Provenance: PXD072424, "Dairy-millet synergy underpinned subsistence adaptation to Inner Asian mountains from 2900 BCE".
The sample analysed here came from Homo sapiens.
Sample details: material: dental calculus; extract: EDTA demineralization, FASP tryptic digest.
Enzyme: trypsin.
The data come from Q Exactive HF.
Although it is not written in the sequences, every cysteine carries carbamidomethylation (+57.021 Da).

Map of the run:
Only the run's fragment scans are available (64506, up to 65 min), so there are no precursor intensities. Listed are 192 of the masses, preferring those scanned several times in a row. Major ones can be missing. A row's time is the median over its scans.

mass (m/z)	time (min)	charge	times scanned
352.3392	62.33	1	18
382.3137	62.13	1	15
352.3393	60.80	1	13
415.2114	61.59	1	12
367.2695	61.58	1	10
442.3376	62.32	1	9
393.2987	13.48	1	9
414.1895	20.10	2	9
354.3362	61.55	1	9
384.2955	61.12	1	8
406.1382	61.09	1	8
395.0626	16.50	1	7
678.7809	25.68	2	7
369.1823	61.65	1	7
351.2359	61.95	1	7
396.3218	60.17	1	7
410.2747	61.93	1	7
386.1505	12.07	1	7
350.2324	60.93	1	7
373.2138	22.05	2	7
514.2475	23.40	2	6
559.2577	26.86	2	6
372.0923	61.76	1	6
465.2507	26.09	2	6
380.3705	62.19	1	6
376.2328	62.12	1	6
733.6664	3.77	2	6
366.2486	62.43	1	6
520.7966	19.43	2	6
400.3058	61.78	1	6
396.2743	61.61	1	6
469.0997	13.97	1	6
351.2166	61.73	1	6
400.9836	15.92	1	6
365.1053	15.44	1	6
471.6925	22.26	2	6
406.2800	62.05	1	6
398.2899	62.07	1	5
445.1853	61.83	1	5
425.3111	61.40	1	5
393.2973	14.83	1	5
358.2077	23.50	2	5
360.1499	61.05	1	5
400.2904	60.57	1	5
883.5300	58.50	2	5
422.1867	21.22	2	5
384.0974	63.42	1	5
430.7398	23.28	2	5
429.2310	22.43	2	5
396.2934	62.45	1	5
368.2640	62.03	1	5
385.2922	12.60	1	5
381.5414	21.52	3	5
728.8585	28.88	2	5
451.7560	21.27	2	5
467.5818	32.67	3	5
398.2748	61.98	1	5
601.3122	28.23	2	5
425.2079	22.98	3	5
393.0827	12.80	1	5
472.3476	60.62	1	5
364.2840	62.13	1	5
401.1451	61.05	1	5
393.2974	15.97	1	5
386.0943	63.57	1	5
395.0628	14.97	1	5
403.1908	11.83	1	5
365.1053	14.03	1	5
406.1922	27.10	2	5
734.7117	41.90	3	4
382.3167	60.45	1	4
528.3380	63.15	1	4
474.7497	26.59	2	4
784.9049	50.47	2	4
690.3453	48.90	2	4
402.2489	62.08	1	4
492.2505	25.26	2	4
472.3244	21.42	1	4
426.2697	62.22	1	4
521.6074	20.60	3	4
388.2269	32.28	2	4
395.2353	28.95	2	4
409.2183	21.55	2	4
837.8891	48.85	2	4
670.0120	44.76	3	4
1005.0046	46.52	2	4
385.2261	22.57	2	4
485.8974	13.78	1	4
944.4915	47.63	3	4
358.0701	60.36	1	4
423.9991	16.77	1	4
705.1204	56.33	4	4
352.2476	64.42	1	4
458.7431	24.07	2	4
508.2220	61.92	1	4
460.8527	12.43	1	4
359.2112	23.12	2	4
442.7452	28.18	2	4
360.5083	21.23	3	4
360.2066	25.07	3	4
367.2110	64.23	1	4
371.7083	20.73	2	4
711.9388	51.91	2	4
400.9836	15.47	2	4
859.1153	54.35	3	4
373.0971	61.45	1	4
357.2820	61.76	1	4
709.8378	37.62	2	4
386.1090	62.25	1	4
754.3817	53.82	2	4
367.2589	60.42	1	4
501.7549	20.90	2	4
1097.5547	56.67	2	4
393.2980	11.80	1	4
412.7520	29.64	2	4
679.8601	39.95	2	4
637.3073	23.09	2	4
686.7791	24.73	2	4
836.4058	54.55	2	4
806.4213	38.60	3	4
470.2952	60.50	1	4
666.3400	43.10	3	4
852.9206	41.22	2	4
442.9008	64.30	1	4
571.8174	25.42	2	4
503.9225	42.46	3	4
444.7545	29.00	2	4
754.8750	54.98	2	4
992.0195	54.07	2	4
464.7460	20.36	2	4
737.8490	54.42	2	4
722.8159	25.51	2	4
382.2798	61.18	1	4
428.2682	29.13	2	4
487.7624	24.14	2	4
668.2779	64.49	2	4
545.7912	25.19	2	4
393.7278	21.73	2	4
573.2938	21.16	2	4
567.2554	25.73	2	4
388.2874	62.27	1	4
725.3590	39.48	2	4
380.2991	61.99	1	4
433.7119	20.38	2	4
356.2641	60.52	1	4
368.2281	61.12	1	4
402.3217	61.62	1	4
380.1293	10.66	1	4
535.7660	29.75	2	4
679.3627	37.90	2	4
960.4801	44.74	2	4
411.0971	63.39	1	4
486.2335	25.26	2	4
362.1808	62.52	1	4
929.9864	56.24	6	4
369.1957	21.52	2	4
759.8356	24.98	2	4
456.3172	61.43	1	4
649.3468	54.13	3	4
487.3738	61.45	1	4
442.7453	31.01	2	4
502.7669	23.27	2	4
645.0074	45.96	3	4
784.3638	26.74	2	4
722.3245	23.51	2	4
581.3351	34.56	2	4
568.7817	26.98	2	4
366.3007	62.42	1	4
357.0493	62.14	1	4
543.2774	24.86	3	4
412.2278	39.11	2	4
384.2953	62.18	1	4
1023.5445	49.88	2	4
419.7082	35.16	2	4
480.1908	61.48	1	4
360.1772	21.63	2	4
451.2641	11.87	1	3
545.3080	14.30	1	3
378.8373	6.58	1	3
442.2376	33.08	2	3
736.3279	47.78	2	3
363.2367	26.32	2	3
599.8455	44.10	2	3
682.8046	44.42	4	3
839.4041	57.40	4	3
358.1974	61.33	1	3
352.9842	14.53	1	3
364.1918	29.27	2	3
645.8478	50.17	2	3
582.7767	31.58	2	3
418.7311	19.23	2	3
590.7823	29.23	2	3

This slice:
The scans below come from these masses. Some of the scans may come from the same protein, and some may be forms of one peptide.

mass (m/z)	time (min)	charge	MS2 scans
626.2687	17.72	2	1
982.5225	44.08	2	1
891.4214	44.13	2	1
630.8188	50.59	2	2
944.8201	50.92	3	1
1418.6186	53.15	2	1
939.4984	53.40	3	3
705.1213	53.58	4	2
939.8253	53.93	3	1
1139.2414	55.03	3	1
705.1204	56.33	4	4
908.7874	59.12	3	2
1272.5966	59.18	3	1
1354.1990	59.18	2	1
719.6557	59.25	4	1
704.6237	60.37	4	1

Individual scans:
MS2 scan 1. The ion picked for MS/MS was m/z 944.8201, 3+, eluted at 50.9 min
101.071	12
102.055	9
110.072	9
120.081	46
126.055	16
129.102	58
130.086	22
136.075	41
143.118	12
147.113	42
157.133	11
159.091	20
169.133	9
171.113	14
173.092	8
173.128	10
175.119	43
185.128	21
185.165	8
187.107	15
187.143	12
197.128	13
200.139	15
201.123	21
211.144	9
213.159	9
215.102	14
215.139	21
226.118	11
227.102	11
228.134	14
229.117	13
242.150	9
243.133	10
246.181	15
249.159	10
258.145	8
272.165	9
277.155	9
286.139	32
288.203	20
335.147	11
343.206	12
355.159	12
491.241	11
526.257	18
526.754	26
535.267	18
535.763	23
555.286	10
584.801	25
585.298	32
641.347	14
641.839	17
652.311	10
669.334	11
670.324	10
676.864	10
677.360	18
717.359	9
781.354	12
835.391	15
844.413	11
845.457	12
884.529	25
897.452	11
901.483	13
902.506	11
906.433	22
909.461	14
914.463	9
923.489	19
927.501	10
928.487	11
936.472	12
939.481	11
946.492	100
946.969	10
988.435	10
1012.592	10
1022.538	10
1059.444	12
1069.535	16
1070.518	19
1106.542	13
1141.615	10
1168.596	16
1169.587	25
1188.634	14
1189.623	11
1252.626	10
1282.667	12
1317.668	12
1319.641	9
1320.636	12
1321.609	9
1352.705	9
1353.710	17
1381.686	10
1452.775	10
Fragment ions:
147.113	y1
246.181	y2
173.128	y3^2
652.311	y5
781.354	y6
909.461	y7
1022.538	y8
1252.626	y10
187.107	b2
343.206	b3
555.286	b5
670.324	b6
1070.518	b10
535.763	b10^2
1169.587	b11
585.298	b11^2
1282.667	b12
641.839	b12^2
1353.710	b13
677.360	b13^2
1452.775	b14
129.102	y1-H2O
130.086	y1-NH3
717.359	y6-CH4SO
845.457	y7-CH4SO
1188.634	y10-CH4SO
491.241	b9-H2O^2
526.754	b10-H2O^2
897.452	b17-NH3^2
923.489	prec-CH4SO^3
101.071	imm Q
102.055	imm E
Rank 1: SVRPN(+0.98)DEVTAVLAVQTELKECM(+15.99)VVK, tentative; else SVRPNDEVTAVLAVQ(+0.98)TELKECM(+15.99)VVK, doubtful
Positional isomers that this scan does not fully resolve.
From: Prolactin-inducible protein (PIP, P12273), if the peptide is right

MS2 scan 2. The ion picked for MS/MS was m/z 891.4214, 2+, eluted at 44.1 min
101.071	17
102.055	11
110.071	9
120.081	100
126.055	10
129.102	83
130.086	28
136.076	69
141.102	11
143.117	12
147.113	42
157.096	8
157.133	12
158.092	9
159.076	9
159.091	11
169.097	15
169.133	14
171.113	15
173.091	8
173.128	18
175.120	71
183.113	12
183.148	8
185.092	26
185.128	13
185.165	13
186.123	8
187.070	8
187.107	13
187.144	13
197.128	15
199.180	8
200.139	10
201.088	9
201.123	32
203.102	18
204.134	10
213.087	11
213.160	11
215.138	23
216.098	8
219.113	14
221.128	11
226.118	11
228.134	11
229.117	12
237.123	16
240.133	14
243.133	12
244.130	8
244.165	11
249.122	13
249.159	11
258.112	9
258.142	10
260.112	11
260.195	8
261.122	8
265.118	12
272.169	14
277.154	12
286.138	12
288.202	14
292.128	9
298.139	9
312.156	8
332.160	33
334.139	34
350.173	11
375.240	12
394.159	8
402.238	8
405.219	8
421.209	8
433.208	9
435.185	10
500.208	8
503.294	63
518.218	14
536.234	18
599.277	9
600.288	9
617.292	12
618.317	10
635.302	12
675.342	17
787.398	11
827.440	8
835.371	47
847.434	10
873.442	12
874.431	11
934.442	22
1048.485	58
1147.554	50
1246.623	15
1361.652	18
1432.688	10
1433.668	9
Fragment ions:
175.120	y1
288.202	y2
375.240	y3
503.294	y4
618.317	y5
675.342	y6
835.371	y7
934.442	y8
1048.485	y9
1147.554	y10
1246.623	y11
1361.652	y12
1432.688	y13
203.102	b2
350.173	b3
421.209	b4
536.234	b5
635.302	b6
158.092	y1-NH3
185.092	b2-H2O
332.160	b3-H2O
518.218	b5-H2O
617.292	b6-H2O
286.138	internal-AN(+0.98)V
334.139	internal-FAN(+0.98)
433.208	internal-FAN(+0.98)V
435.185	internal-TFAN(+0.98)
101.071	imm Q
120.081	imm F
Rank 1: TTFAN(+0.98)VVNVCGN(+0.98)QSIR, fairly confident
From: Eosinophil cationic protein (RNASE3, P12724)

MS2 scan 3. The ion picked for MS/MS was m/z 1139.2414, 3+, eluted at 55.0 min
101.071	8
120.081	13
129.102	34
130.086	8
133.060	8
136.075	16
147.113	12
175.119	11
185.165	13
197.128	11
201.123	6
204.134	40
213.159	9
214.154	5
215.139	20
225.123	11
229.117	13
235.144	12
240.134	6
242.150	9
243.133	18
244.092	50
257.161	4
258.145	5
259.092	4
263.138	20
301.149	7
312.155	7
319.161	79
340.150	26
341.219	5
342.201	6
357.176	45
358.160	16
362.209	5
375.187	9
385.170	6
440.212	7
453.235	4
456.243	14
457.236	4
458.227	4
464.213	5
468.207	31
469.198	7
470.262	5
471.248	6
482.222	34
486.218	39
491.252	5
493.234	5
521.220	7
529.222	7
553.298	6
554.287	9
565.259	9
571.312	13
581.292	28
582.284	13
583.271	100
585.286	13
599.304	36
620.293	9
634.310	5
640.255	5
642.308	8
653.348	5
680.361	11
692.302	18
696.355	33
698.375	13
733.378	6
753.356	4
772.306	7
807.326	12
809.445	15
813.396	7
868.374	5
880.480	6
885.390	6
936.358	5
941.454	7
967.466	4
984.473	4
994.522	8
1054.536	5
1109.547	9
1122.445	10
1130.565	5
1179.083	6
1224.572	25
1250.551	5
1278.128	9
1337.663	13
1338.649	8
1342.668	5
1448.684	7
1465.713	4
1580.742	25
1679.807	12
Fragment ions:
147.113	y1
692.302	y6
468.207	y8^2
1130.565	y19^2
1179.083	y20^2
1278.128	y22^2
263.138	b2
362.209	b3
491.252	b4
620.293	b5
733.378	b6
1342.668	b12
129.102	y1-H2O
130.086	y1-NH3
257.161	y2-H2O
258.145	y2-NH3
471.248	b8-NH3^2
235.144	a2
101.071	imm Q
136.075	imm Y
Rank 1: VYVEELKPTPEGDLEILLQKWENGECAQK, fairly confident
From: Beta-lactoglobulin (LGB, P02754, Bos taurus), a common contaminant

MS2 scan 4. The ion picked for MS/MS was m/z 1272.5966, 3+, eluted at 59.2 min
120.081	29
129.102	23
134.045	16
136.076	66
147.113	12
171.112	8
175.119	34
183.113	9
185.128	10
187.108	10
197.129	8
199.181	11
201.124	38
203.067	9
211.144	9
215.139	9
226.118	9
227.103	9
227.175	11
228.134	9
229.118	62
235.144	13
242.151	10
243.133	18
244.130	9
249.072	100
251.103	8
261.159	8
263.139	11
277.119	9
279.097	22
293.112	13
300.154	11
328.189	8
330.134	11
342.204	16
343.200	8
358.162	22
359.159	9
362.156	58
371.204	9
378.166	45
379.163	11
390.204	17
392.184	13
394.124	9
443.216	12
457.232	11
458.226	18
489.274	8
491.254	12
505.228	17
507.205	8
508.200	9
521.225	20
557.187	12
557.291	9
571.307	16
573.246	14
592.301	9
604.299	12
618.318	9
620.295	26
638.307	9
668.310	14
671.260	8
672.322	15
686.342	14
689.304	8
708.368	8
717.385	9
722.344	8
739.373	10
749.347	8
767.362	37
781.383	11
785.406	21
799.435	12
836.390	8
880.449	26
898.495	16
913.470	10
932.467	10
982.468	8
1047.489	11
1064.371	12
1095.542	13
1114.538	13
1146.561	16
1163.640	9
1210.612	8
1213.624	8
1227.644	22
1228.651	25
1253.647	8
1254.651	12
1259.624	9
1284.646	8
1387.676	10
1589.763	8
Fragment ions:
362.156	y3
171.112	b2
300.154	b3
1114.538	b11
229.118	y2-H2O
982.468	b9-H2O
136.076	imm Y
Rank 1: IGEGQQHHLGGAKQVRPEHPAETEYDSLYPEDDL, tentative
From: Fibrinogen gamma chain (FGG, P02679), if the peptide is right

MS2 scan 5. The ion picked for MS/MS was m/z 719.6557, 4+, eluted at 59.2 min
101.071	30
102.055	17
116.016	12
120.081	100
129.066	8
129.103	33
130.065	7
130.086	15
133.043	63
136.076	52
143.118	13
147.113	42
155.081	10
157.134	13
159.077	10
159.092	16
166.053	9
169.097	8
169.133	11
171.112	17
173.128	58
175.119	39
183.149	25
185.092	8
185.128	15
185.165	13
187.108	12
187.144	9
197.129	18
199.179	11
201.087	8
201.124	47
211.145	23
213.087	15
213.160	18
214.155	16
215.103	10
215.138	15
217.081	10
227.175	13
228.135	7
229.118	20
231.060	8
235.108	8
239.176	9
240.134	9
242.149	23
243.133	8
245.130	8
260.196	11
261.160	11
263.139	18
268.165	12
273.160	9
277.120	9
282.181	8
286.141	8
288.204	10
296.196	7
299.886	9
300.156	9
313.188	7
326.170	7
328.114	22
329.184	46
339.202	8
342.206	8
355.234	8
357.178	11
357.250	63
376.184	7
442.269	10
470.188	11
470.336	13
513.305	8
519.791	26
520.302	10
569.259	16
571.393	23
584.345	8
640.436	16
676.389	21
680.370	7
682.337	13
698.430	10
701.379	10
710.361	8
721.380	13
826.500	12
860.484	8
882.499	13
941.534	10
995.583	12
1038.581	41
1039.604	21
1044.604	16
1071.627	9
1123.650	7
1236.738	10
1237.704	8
Fragment ions:
147.113	y1
260.196	y2
357.250	y3
470.336	y4
640.436	y6
826.500	y8
941.534	y9
1038.581	y10
519.791	y10^2
201.124	b2
329.184	b3
442.269	b4
513.305	b5
584.345	b6
129.103	y1-H2O
130.086	y1-NH3
173.128	a2
242.149	internal-AAV
300.156	internal-ELG
313.188	internal-QIA
328.114	internal-PDD
355.234	internal-IAAV
357.178	internal-DAAV
470.188	internal-PDDAA
569.259	internal-PDDAAV
101.071	imm Q
102.055	imm E
133.043	imm C(cam)
Rank 1: TVQIAAVVDVIRELGICPDDAAVIPIK, confident
From: Prolactin-inducible protein (PIP, P12273)

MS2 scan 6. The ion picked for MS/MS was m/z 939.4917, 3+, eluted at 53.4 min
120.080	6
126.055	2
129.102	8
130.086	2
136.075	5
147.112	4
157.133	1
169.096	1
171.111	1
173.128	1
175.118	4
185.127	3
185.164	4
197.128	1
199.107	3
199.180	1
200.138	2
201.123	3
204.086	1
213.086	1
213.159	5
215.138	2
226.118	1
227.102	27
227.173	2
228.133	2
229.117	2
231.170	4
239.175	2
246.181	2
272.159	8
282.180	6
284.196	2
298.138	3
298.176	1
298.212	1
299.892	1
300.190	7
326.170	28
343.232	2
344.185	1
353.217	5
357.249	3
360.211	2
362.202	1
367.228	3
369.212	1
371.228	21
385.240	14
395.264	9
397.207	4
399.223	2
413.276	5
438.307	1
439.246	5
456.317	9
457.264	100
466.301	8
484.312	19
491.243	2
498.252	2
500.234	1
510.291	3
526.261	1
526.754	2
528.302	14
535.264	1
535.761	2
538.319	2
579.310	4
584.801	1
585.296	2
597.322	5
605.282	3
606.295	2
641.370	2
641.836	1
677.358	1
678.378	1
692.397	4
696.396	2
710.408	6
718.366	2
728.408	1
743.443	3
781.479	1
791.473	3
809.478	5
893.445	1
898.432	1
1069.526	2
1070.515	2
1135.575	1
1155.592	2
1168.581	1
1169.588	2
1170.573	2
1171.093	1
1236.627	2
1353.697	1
Fragment ions:
147.112	y1
246.181	y2
173.128	y3^2
893.445	y7
1135.575	y9
1236.627	y10
898.432	b8
500.234	b9^2
1070.515	b10
535.761	b10^2
1169.588	b11
585.296	b11^2
641.836	b12^2
1353.697	b13
677.358	b13^2
1171.093	b21^2
129.102	y1-H2O
130.086	y1-NH3
169.096	b2-H2O
491.243	b9-H2O^2
526.754	b10-H2O^2
718.366	b14-NH3^2
Rank 1: SVRPN(+0.98)DEVTAVLAVQTELKECMVVK, leaning
From: Prolactin-inducible protein (PIP, P12273), if the peptide is right

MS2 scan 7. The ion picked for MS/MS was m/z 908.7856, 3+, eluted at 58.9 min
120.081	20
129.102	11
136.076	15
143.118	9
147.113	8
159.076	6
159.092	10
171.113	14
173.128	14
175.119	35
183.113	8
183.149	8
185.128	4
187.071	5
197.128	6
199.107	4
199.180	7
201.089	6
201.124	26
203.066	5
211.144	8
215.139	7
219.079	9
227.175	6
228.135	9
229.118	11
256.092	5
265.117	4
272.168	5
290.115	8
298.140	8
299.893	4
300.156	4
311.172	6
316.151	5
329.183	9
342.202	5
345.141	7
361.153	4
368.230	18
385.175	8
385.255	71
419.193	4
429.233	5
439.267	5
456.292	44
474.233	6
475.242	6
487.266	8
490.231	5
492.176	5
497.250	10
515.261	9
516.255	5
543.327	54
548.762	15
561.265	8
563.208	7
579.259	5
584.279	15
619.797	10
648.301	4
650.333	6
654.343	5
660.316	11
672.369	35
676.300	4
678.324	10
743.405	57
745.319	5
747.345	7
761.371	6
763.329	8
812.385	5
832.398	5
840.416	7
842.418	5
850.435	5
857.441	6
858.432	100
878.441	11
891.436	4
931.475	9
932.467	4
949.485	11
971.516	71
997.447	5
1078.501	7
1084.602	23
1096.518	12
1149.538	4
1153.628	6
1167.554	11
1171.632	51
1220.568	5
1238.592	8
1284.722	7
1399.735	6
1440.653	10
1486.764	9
Fragment ions:
175.119	y1
385.255	y3
456.292	y4
543.327	y5
272.168	y5^2
672.369	y6
743.405	y7
858.432	y8
971.516	y9
1084.602	y10
1171.632	y11
1284.722	y12
1399.735	y13
1486.764	y14
171.113	b2
228.135	b3
329.183	b4
515.261	b5
678.324	b6
878.441	b8
949.485	b9
1096.518	b10
1167.554	b11
1238.592	b12
1440.653	b14
368.230	y3-NH3
439.267	y4-NH3
840.416	y8-H2O
1153.628	y11-H2O
311.172	b4-H2O
497.250	b5-H2O
660.316	b6-H2O
747.345	b7-H2O
931.475	b9-H2O
1078.501	b10-H2O
1149.538	b11-H2O
1220.568	b12-H2O
143.118	a2
487.266	a5
650.333	a6
159.076	internal-GT
173.128	internal-SL-CO
183.113	internal-SL-H2O
183.149	internal-PL-CO
185.128	internal-LA
187.071	internal-DA
199.180	internal-LL-CO
201.089	internal-AQ(+0.98)
201.124	internal-SL
203.066	internal-SD
211.144	internal-PL
219.079	internal-AM(+15.99)
227.175	internal-LL
229.118	internal-DI
290.115	internal-AM(+15.99)A
298.140	internal-SDI-H2O
300.156	internal-LDA
316.151	internal-SDI
342.202	internal-LLD
345.141	internal-AASD
361.153	internal-AM(+15.99)AA
385.175	internal-Q(+0.98)SAP
419.193	internal-SLAM(+15.99)
429.233	internal-DISL
136.076	imm Y
159.092	imm W
Rank 1: VAGTWYSLAM(+15.99)AASDISLLDAQ(+0.98)SAPLR, confident
From: Beta-lactoglobulin (LGB, P02754, Bos taurus), a common contaminant

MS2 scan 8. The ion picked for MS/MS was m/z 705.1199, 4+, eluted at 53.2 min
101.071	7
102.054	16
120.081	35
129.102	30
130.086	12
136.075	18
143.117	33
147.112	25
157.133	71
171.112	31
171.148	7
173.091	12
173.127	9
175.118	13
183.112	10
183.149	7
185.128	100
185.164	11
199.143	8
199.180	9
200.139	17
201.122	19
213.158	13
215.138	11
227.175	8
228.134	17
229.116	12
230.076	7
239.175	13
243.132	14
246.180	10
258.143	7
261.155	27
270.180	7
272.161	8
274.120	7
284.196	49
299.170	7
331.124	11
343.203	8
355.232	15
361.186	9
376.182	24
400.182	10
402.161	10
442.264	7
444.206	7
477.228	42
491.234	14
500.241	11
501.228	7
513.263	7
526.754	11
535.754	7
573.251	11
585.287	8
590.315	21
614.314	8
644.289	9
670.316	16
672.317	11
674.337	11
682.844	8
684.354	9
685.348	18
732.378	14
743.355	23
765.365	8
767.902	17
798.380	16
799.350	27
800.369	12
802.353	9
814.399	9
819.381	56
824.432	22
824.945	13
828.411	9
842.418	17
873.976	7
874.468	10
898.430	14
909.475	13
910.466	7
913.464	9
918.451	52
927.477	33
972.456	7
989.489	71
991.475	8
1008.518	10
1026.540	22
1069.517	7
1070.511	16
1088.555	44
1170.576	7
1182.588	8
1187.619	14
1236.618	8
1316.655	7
Fragment ions:
147.112	y1
246.180	y2
173.127	y3^2
765.365	y6
1236.618	y10
682.844	y11^2
732.378	y12^2
767.902	y13^2
824.432	y14^2
873.976	y15^2
909.475	y16^2
910.466	y24^3
343.203	b3
670.316	b6
799.350	b7
400.182	b7^2
898.430	b8
500.241	b9^2
1070.511	b10
535.754	b10^2
585.287	b11^2
1026.540	b19^2
129.102	y1-H2O
130.086	y1-NH3
674.337	y11-NH3^2
491.234	b9-H2O^2
526.754	b10-H2O^2
101.071	imm Q
102.054	imm E
Rank 1: SVRPN(+0.98)DEVTAVLAVQTELKECMVVK picked at isotope +1, fairly confident
From: Prolactin-inducible protein (PIP, P12273)

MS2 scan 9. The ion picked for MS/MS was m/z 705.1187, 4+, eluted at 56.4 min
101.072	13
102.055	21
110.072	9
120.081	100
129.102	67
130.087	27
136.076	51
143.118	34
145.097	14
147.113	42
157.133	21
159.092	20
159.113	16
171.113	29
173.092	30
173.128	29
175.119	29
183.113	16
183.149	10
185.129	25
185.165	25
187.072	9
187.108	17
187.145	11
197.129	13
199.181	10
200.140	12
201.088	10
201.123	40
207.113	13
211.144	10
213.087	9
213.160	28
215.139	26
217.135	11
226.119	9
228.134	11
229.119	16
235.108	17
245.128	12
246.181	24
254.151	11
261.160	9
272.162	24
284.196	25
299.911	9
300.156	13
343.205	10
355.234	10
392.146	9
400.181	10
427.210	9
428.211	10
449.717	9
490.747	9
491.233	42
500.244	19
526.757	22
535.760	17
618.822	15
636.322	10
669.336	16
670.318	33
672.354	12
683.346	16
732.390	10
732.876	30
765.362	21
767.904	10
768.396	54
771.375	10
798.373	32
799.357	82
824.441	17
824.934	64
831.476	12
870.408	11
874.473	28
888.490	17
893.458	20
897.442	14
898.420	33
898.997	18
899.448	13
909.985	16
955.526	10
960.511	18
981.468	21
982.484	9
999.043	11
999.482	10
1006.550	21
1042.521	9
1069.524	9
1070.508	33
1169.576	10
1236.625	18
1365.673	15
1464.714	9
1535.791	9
Fragment ions:
147.113	y1
246.181	y2
173.128	y3^2
636.322	y5
765.362	y6
893.458	y7
1006.550	y8
1236.625	y10
618.822	y10^2
1365.673	y11
683.346	y11^2
732.876	y12^2
1535.791	y13
768.396	y13^2
824.934	y14^2
874.473	y15^2
909.985	y16^2
960.511	y17^2
187.108	b2
343.205	b3
670.318	b6
799.357	b7
400.181	b7^2
898.420	b8
449.717	b8^2
999.482	b9
500.244	b9^2
1070.508	b10
535.760	b10^2
1169.576	b11
129.102	y1-H2O
130.087	y1-NH3
981.468	b9-H2O
491.233	b9-H2O^2
526.757	b10-H2O^2
897.442	b17-H2O^2
159.113	a2
1042.521	a10
143.118	internal-AV-CO
145.097	internal-TA-CO
157.133	internal-LA-CO
171.113	internal-AV
173.092	internal-TA
183.113	internal-VT-H2O
185.129	internal-LA
185.165	internal-VL-CO
201.123	internal-VT
213.087	internal-PN(+0.98)
213.160	internal-VL
229.119	internal-EV
254.151	internal-VTA-H2O
272.162	internal-VTA
284.196	internal-AVL
300.156	internal-AVQ(+0.98)
355.234	internal-AVLA
102.055	imm E
Rank 1: SVRPN(+0.98)DEVTAVLAVQ(+0.98)TELKECMVVK, fairly confident
From: Prolactin-inducible protein (PIP, P12273)

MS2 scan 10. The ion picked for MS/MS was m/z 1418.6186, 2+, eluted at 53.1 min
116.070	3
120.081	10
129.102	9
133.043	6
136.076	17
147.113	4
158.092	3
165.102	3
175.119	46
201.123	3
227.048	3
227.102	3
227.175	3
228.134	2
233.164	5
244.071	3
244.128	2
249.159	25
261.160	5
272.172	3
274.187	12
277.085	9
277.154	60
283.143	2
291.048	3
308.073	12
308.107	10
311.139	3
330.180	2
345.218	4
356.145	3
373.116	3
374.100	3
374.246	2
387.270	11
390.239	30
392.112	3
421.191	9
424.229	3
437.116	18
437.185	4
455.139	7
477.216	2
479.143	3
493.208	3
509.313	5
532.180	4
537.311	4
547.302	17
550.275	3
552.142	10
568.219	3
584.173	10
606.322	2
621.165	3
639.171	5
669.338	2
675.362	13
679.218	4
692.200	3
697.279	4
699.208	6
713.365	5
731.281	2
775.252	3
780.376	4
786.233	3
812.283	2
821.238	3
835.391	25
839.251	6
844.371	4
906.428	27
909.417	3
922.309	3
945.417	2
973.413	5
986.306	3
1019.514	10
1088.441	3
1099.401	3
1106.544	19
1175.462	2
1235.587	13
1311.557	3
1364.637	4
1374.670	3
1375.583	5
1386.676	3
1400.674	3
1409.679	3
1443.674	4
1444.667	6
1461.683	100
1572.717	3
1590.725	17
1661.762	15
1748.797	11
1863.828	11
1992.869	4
Fragment ions:
175.119	y1
274.187	y2
387.270	y3
547.302	y4
675.362	y5
835.391	y6
906.428	y7
1019.514	y8
1106.544	y9
1235.587	y10
1364.637	y11
1461.683	y12
1590.725	y13
1661.762	y14
1748.797	y15
1863.828	y16
1992.869	y17
277.154	b2
390.239	b3
537.311	b4
844.371	b6
973.413	b7
1088.441	b8
158.092	y1-NH3
1443.674	y12-H2O
1444.667	y12-NH3
1572.717	y13-H2O
780.376	b6-CH4SO
909.417	b7-CH4SO
1311.557	b11-CH4SO
249.159	a2
509.313	a4
945.417	a7
201.123	internal-SL
227.102	internal-EP
227.175	internal-LL
233.164	internal-LF-CO
261.160	internal-LF
277.085	internal-M(+15.99)E
308.073	internal-CM(+15.99)
308.107	internal-FC
356.145	internal-EPE
374.100	internal-M(+15.99)EN(+0.98)-H2O
374.246	internal-LLF
392.112	internal-M(+15.99)EN(+0.98)
421.191	internal-LFC
437.116	internal-CM(+15.99)E
455.139	internal-FCM(+15.99)
479.143	internal-M(+15.99)EN(+0.98)S
552.142	internal-CM(+15.99)EN(+0.98)
120.081	imm F
133.043	imm C(cam)
136.076	imm Y
Rank 1: YLLFCM(+15.99)EN(+0.98)SAEPEQ(+0.98)SLACQCLVR, confident
From: Beta-lactoglobulin (LGB, P02754, Bos taurus), a common contaminant

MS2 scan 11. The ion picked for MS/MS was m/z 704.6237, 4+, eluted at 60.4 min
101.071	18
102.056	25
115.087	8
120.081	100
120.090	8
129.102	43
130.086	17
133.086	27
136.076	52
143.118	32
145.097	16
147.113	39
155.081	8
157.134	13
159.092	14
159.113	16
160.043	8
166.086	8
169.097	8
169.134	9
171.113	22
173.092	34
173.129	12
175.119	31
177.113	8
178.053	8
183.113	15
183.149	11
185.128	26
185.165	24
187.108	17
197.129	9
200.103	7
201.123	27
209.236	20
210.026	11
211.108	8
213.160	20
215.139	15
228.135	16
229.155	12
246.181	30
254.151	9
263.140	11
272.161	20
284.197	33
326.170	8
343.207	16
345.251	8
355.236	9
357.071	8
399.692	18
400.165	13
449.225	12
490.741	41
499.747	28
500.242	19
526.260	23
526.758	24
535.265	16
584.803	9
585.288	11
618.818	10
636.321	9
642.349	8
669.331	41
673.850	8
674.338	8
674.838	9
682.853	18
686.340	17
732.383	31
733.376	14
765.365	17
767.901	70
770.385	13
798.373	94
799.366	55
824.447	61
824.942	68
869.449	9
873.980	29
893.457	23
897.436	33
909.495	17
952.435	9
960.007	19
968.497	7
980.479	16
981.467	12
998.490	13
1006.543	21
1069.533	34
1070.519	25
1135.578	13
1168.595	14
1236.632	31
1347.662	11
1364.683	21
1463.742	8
Relative to scan 9, this peptide measures about 1.98 Da lighter. The peaks in common include scan 9's y2, y3^2, y5, y6, y7, y8, y10 and y10^2.
Fragment ions:
147.113	y1
246.181	y2
345.251	y3
173.129	y3^2
636.321	y5
765.365	y6
893.457	y7
1006.543	y8
1135.578	y9
1236.632	y10
618.818	y10^2
1364.683	y11
682.853	y11^2
1463.742	y12
732.383	y12^2
767.901	y13^2
824.447	y14^2
873.980	y15^2
909.495	y16^2
960.007	y17^2
187.108	b2
343.207	b3
669.331	b6
798.373	b7
399.692	b7^2
897.436	b8
449.225	b8^2
998.490	b9
499.747	b9^2
1069.533	b10
535.265	b10^2
1168.595	b11
584.803	b11^2
129.102	y1-H2O
130.086	y1-NH3
229.155	y2-NH3
1347.662	y11-NH3
673.850	y11-H2O^2
674.338	y11-NH3^2
169.097	b2-H2O
980.479	b9-H2O
981.467	b9-NH3
490.741	b9-H2O^2
526.260	b10-H2O^2
526.758	b10-NH3^2
159.113	a2
869.449	a8
143.118	internal-AV-CO
145.097	internal-TA-CO
155.081	internal-TA-H2O
157.134	internal-LA-CO
171.113	internal-AV
173.092	internal-TA
183.113	internal-VT-H2O
185.128	internal-LA
185.165	internal-VL-CO
201.123	internal-VT
213.160	internal-VL
228.135	internal-VQ
254.151	internal-VTA-H2O
272.161	internal-VTA
284.197	internal-AVL
355.236	internal-AVLA
101.071	imm Q
102.056	imm E
674.838	y11-NH3^2 13C
824.942	y14^2 13C
Rank 1: SVRPNDEVTAVLAVQTELKECMVVK, confident
From: Prolactin-inducible protein (PIP, P12273)

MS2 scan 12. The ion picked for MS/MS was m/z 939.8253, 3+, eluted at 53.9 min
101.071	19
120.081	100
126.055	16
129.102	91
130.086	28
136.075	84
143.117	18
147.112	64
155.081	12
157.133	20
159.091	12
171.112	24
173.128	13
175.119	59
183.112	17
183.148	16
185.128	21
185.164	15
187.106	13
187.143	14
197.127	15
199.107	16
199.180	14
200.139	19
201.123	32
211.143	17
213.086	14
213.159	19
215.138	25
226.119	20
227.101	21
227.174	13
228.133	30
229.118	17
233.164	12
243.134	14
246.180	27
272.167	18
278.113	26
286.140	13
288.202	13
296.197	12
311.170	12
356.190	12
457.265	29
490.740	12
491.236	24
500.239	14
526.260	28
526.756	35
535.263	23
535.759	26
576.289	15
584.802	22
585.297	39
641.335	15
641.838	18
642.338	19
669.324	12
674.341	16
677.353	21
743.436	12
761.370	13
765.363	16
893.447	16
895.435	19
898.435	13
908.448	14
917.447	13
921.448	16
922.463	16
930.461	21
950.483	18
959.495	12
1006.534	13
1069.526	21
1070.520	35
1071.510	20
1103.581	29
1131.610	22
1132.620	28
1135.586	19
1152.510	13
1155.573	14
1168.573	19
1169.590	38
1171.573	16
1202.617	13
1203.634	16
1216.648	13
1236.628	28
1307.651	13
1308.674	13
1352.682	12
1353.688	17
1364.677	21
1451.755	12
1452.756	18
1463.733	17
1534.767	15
Fragment ions:
147.112	y1
246.180	y2
173.128	y3^2
765.363	y6
893.447	y7
1006.534	y8
1135.586	y9
1236.628	y10
1364.677	y11
1463.733	y12
1534.767	y13
1131.610	y20^2
187.106	b2
898.435	b8
500.239	b9^2
1070.520	b10
535.759	b10^2
1169.590	b11
585.297	b11^2
641.838	b12^2
1353.688	b13
677.353	b13^2
1452.756	b14
129.102	y1-H2O
130.086	y1-NH3
674.341	y11-NH3^2
491.236	b9-H2O^2
526.756	b10-H2O^2
576.289	b11-H2O^2
101.071	imm Q
642.338	b12^2 13C
Rank 1: SVRPN(+0.98)DEVTAVLAVQTELKECMVVK picked at isotope +1, fairly confident
From: Prolactin-inducible protein (PIP, P12273)

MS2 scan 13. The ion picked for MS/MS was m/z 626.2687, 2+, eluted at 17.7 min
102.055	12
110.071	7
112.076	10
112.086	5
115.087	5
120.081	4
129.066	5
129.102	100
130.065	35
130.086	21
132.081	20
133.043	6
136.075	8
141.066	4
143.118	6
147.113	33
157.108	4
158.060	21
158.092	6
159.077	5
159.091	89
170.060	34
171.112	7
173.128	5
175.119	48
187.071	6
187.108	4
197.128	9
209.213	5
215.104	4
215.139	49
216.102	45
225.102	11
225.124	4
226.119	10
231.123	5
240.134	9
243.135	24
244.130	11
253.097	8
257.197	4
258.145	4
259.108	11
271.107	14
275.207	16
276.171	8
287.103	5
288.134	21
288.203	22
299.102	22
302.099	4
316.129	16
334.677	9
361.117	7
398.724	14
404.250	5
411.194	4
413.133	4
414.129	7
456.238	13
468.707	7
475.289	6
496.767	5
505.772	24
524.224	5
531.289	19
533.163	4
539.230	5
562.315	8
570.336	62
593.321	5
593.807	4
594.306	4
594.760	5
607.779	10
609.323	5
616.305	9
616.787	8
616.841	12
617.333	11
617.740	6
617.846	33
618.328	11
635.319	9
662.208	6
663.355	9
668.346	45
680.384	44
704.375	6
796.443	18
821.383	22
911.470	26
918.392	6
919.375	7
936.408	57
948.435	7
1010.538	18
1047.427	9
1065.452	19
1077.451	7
Fragment ions:
147.113	y1
275.207	y2
404.250	y3
475.289	y4
635.319	y5
821.383	y7
411.194	y7^2
936.408	y8
468.707	y8^2
1065.452	y9
316.129	b2
129.102	y1-H2O
130.086	y1-NH3
257.197	y2-H2O
918.392	y8-H2O
919.375	y8-NH3
524.224	y9-H2O^2
414.129	b3-NH3
288.134	a2
302.099	internal-EN(+0.98)G
361.117	internal-ECA
102.055	imm E
133.043	imm C(cam)
159.091	imm W
Rank 1: WEN(+0.98)GECAQ(+0.98)KK, confident
From: Beta-lactoglobulin (LGB, P02754, Bos taurus), a common contaminant

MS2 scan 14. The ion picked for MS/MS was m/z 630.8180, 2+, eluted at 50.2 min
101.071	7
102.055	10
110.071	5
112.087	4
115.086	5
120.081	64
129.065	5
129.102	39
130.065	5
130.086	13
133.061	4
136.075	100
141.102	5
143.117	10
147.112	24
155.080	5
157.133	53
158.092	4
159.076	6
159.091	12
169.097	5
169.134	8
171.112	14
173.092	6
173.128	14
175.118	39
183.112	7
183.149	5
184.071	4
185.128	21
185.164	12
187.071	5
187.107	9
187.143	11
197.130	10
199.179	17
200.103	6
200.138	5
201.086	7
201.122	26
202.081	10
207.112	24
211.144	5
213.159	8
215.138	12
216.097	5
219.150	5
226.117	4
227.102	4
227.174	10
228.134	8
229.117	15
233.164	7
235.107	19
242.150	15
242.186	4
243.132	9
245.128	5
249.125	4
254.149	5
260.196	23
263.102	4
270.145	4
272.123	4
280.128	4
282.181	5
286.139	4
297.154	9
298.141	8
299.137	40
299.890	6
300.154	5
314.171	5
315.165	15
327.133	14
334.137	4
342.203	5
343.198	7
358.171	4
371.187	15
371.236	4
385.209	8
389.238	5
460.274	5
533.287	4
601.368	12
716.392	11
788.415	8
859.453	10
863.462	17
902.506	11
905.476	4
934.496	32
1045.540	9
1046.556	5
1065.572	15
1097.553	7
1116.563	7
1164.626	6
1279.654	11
Fragment ions:
175.118	y1
601.368	y5
716.392	y6
863.462	y7
934.496	y8
1097.553	y9
327.133	b2
158.092	y1-NH3
358.171	y3-NH3
299.137	a2
314.171	internal-IAQ(+0.98)
334.137	internal-AFD
342.203	internal-DLI
112.087	imm R-NH3
120.081	imm F
136.075	imm Y
Rank 1: YYAFDLIAQ(+0.98)R, fairly confident
From: Neutrophil collagenase (MMP8, P22894)

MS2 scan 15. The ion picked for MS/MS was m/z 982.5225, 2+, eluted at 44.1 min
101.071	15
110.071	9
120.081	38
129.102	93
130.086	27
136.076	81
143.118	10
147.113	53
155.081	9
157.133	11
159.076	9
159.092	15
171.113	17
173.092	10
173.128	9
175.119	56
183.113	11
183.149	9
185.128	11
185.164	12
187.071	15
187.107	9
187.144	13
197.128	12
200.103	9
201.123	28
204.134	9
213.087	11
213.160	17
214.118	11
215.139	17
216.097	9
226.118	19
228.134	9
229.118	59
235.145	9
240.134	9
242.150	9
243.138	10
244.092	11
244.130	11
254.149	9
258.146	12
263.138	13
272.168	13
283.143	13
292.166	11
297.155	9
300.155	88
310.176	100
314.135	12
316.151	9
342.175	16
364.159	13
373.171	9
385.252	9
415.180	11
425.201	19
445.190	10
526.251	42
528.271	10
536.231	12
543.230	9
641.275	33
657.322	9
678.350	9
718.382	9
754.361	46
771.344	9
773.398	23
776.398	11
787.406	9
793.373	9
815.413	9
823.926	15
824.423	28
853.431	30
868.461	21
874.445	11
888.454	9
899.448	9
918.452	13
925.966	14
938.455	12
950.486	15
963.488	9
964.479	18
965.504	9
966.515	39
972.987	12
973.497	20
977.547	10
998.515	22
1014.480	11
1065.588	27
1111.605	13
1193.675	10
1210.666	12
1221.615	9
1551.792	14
Fragment ions:
147.113	y1
310.176	y2
425.201	y3
526.251	y4
641.275	y5
754.361	y6
853.431	y7
966.515	y8
1065.588	y9
1193.675	y10
1551.792	y13
776.398	y13^2
868.461	y15^2
925.966	y16^2
229.118	b2
300.155	b3
528.271	b5
771.344	b7
899.448	b8
998.515	b9
1111.605	b10
1210.666	b11
129.102	y1-H2O
130.086	y1-NH3
292.166	y2-H2O
823.926	y14-H2O^2
824.423	y14-NH3^2
201.123	a2
973.497	prec-H2O^2
157.133	internal-AL-CO
159.076	internal-DA-CO
185.128	internal-AL
185.164	internal-VL-CO
187.071	internal-DA
213.160	internal-VL
216.097	internal-EN-CO
244.092	internal-EN
415.180	internal-DALN(+0.98)
445.190	internal-LDTD
136.076	imm Y
Rank 1: IDALN(+0.98)ENKVLVLDTDYK, leaning; else IDALNEN(+0.98)KVLVLDTDYK, doubtful
Positional isomers that this scan does not fully resolve.
From: Beta-lactoglobulin (LGB, P02754, Bos taurus), a common contaminant

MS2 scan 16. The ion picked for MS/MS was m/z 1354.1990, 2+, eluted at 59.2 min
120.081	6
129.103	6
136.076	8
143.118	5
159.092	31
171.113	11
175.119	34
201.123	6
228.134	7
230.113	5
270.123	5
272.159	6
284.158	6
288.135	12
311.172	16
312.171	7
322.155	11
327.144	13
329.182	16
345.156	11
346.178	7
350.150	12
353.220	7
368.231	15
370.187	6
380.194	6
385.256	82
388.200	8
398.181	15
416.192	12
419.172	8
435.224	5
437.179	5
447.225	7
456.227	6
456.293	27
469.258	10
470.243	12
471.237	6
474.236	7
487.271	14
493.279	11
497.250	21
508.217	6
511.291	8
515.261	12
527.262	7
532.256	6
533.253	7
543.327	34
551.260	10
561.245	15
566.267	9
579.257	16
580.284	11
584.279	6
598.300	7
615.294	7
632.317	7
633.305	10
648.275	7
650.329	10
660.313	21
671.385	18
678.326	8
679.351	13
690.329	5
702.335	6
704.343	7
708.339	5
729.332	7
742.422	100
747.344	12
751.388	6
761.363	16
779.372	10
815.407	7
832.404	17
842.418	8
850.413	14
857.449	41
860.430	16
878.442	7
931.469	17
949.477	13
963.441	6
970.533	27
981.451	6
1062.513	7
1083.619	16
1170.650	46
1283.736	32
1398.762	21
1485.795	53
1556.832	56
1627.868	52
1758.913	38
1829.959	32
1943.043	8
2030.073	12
Against scan 7, the neutral mass is about 16.95 Da lighter. Shared peaks include scan 7's b5, b6, b8, b9, y1, y3, y4 and y5.
Fragment ions:
175.119	y1
385.256	y3
456.293	y4
543.327	y5
671.385	y6
742.422	y7
857.449	y8
970.533	y9
1083.619	y10
1170.650	y11
1283.736	y12
1398.762	y13
1485.795	y14
1556.832	y15
1627.868	y16
1758.913	y17
1829.959	y18
1943.043	y19
2030.073	y20
171.113	b2
228.134	b3
329.182	b4
515.261	b5
678.326	b6
878.442	b8
949.477	b9
368.231	y3-NH3
311.172	b4-H2O
497.250	b5-H2O
660.313	b6-H2O
747.344	b7-H2O
860.430	b8-H2O
931.469	b9-H2O
1062.513	b10-H2O
143.118	a2
487.271	a5
650.329	a6
201.123	internal-SL
230.113	internal-AGT
270.123	internal-TW-H2O
272.159	internal-SLA
288.135	internal-TW
322.155	internal-WY-CO
327.144	internal-GTW-H2O
345.156	internal-GTW
350.150	internal-WY
416.192	internal-AGTW
435.224	internal-YSLA
508.217	internal-GTWY
136.076	imm Y
159.092	imm W
Rank 1: VAGTWYSLAMAASDISLLDAQSAPLR, confident
From: Beta-lactoglobulin (LGB, P02754, Bos taurus), a common contaminant

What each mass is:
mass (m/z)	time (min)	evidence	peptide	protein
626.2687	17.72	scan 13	WEN(+0.98)GECAQ(+0.98)KK	LGB of Bos taurus, a contaminant
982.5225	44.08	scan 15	IDALN(+0.98)ENKVLVLDTDYK (site uncertain)	LGB of Bos taurus, a contaminant
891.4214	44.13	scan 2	TTFAN(+0.98)VVNVCGN(+0.98)QSIR	RNASE3
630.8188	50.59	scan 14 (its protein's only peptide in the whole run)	YYAFDLIAQ(+0.98)R	MMP8 (rests on one peptide)
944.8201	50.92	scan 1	SVRPN(+0.98)DEVTAVLAVQTELKECM(+15.99)VVK (uncertain)	PIP, if the peptide is right
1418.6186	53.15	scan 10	YLLFCM(+15.99)EN(+0.98)SAEPEQ(+0.98)SLACQCLVR	LGB of Bos taurus, a contaminant
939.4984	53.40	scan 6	SVRPN(+0.98)DEVTAVLAVQTELKECMVVK (uncertain)	PIP, if the peptide is right
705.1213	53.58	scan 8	SVRPN(+0.98)DEVTAVLAVQTELKECMVVK picked at isotope +1	PIP
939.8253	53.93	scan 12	SVRPN(+0.98)DEVTAVLAVQTELKECMVVK picked at isotope +1	PIP
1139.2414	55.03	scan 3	VYVEELKPTPEGDLEILLQKWENGECAQK	LGB of Bos taurus, a contaminant
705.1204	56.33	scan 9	SVRPN(+0.98)DEVTAVLAVQ(+0.98)TELKECMVVK	PIP
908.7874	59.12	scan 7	VAGTWYSLAM(+15.99)AASDISLLDAQ(+0.98)SAPLR	LGB of Bos taurus, a contaminant
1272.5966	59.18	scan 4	IGEGQQHHLGGAKQVRPEHPAETEYDSLYPEDDL (only a guess)	FGG, if the peptide is right
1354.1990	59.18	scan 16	VAGTWYSLAMAASDISLLDAQSAPLR	LGB of Bos taurus, a contaminant
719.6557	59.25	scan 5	TVQIAAVVDVIRELGICPDDAAVIPIK	PIP
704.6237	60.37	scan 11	SVRPNDEVTAVLAVQTELKECMVVK	PIP

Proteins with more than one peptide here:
- Scans 3, 7, 10, 13, 15 and 16: 5 peptides of Beta-lactoglobulin (LGB, P02754, Bos taurus), a common contaminant. These scans cover residues 31-86, 100-116 and 118-140 of its 178 residues.
- Scans 5, 8, 9, 11 and 12: 2 peptides of Prolactin-inducible protein (PIP, P12273). These scans cover residues 45-69 and 107-133 of its 146 residues. Scans 1 and 6 may belong here too.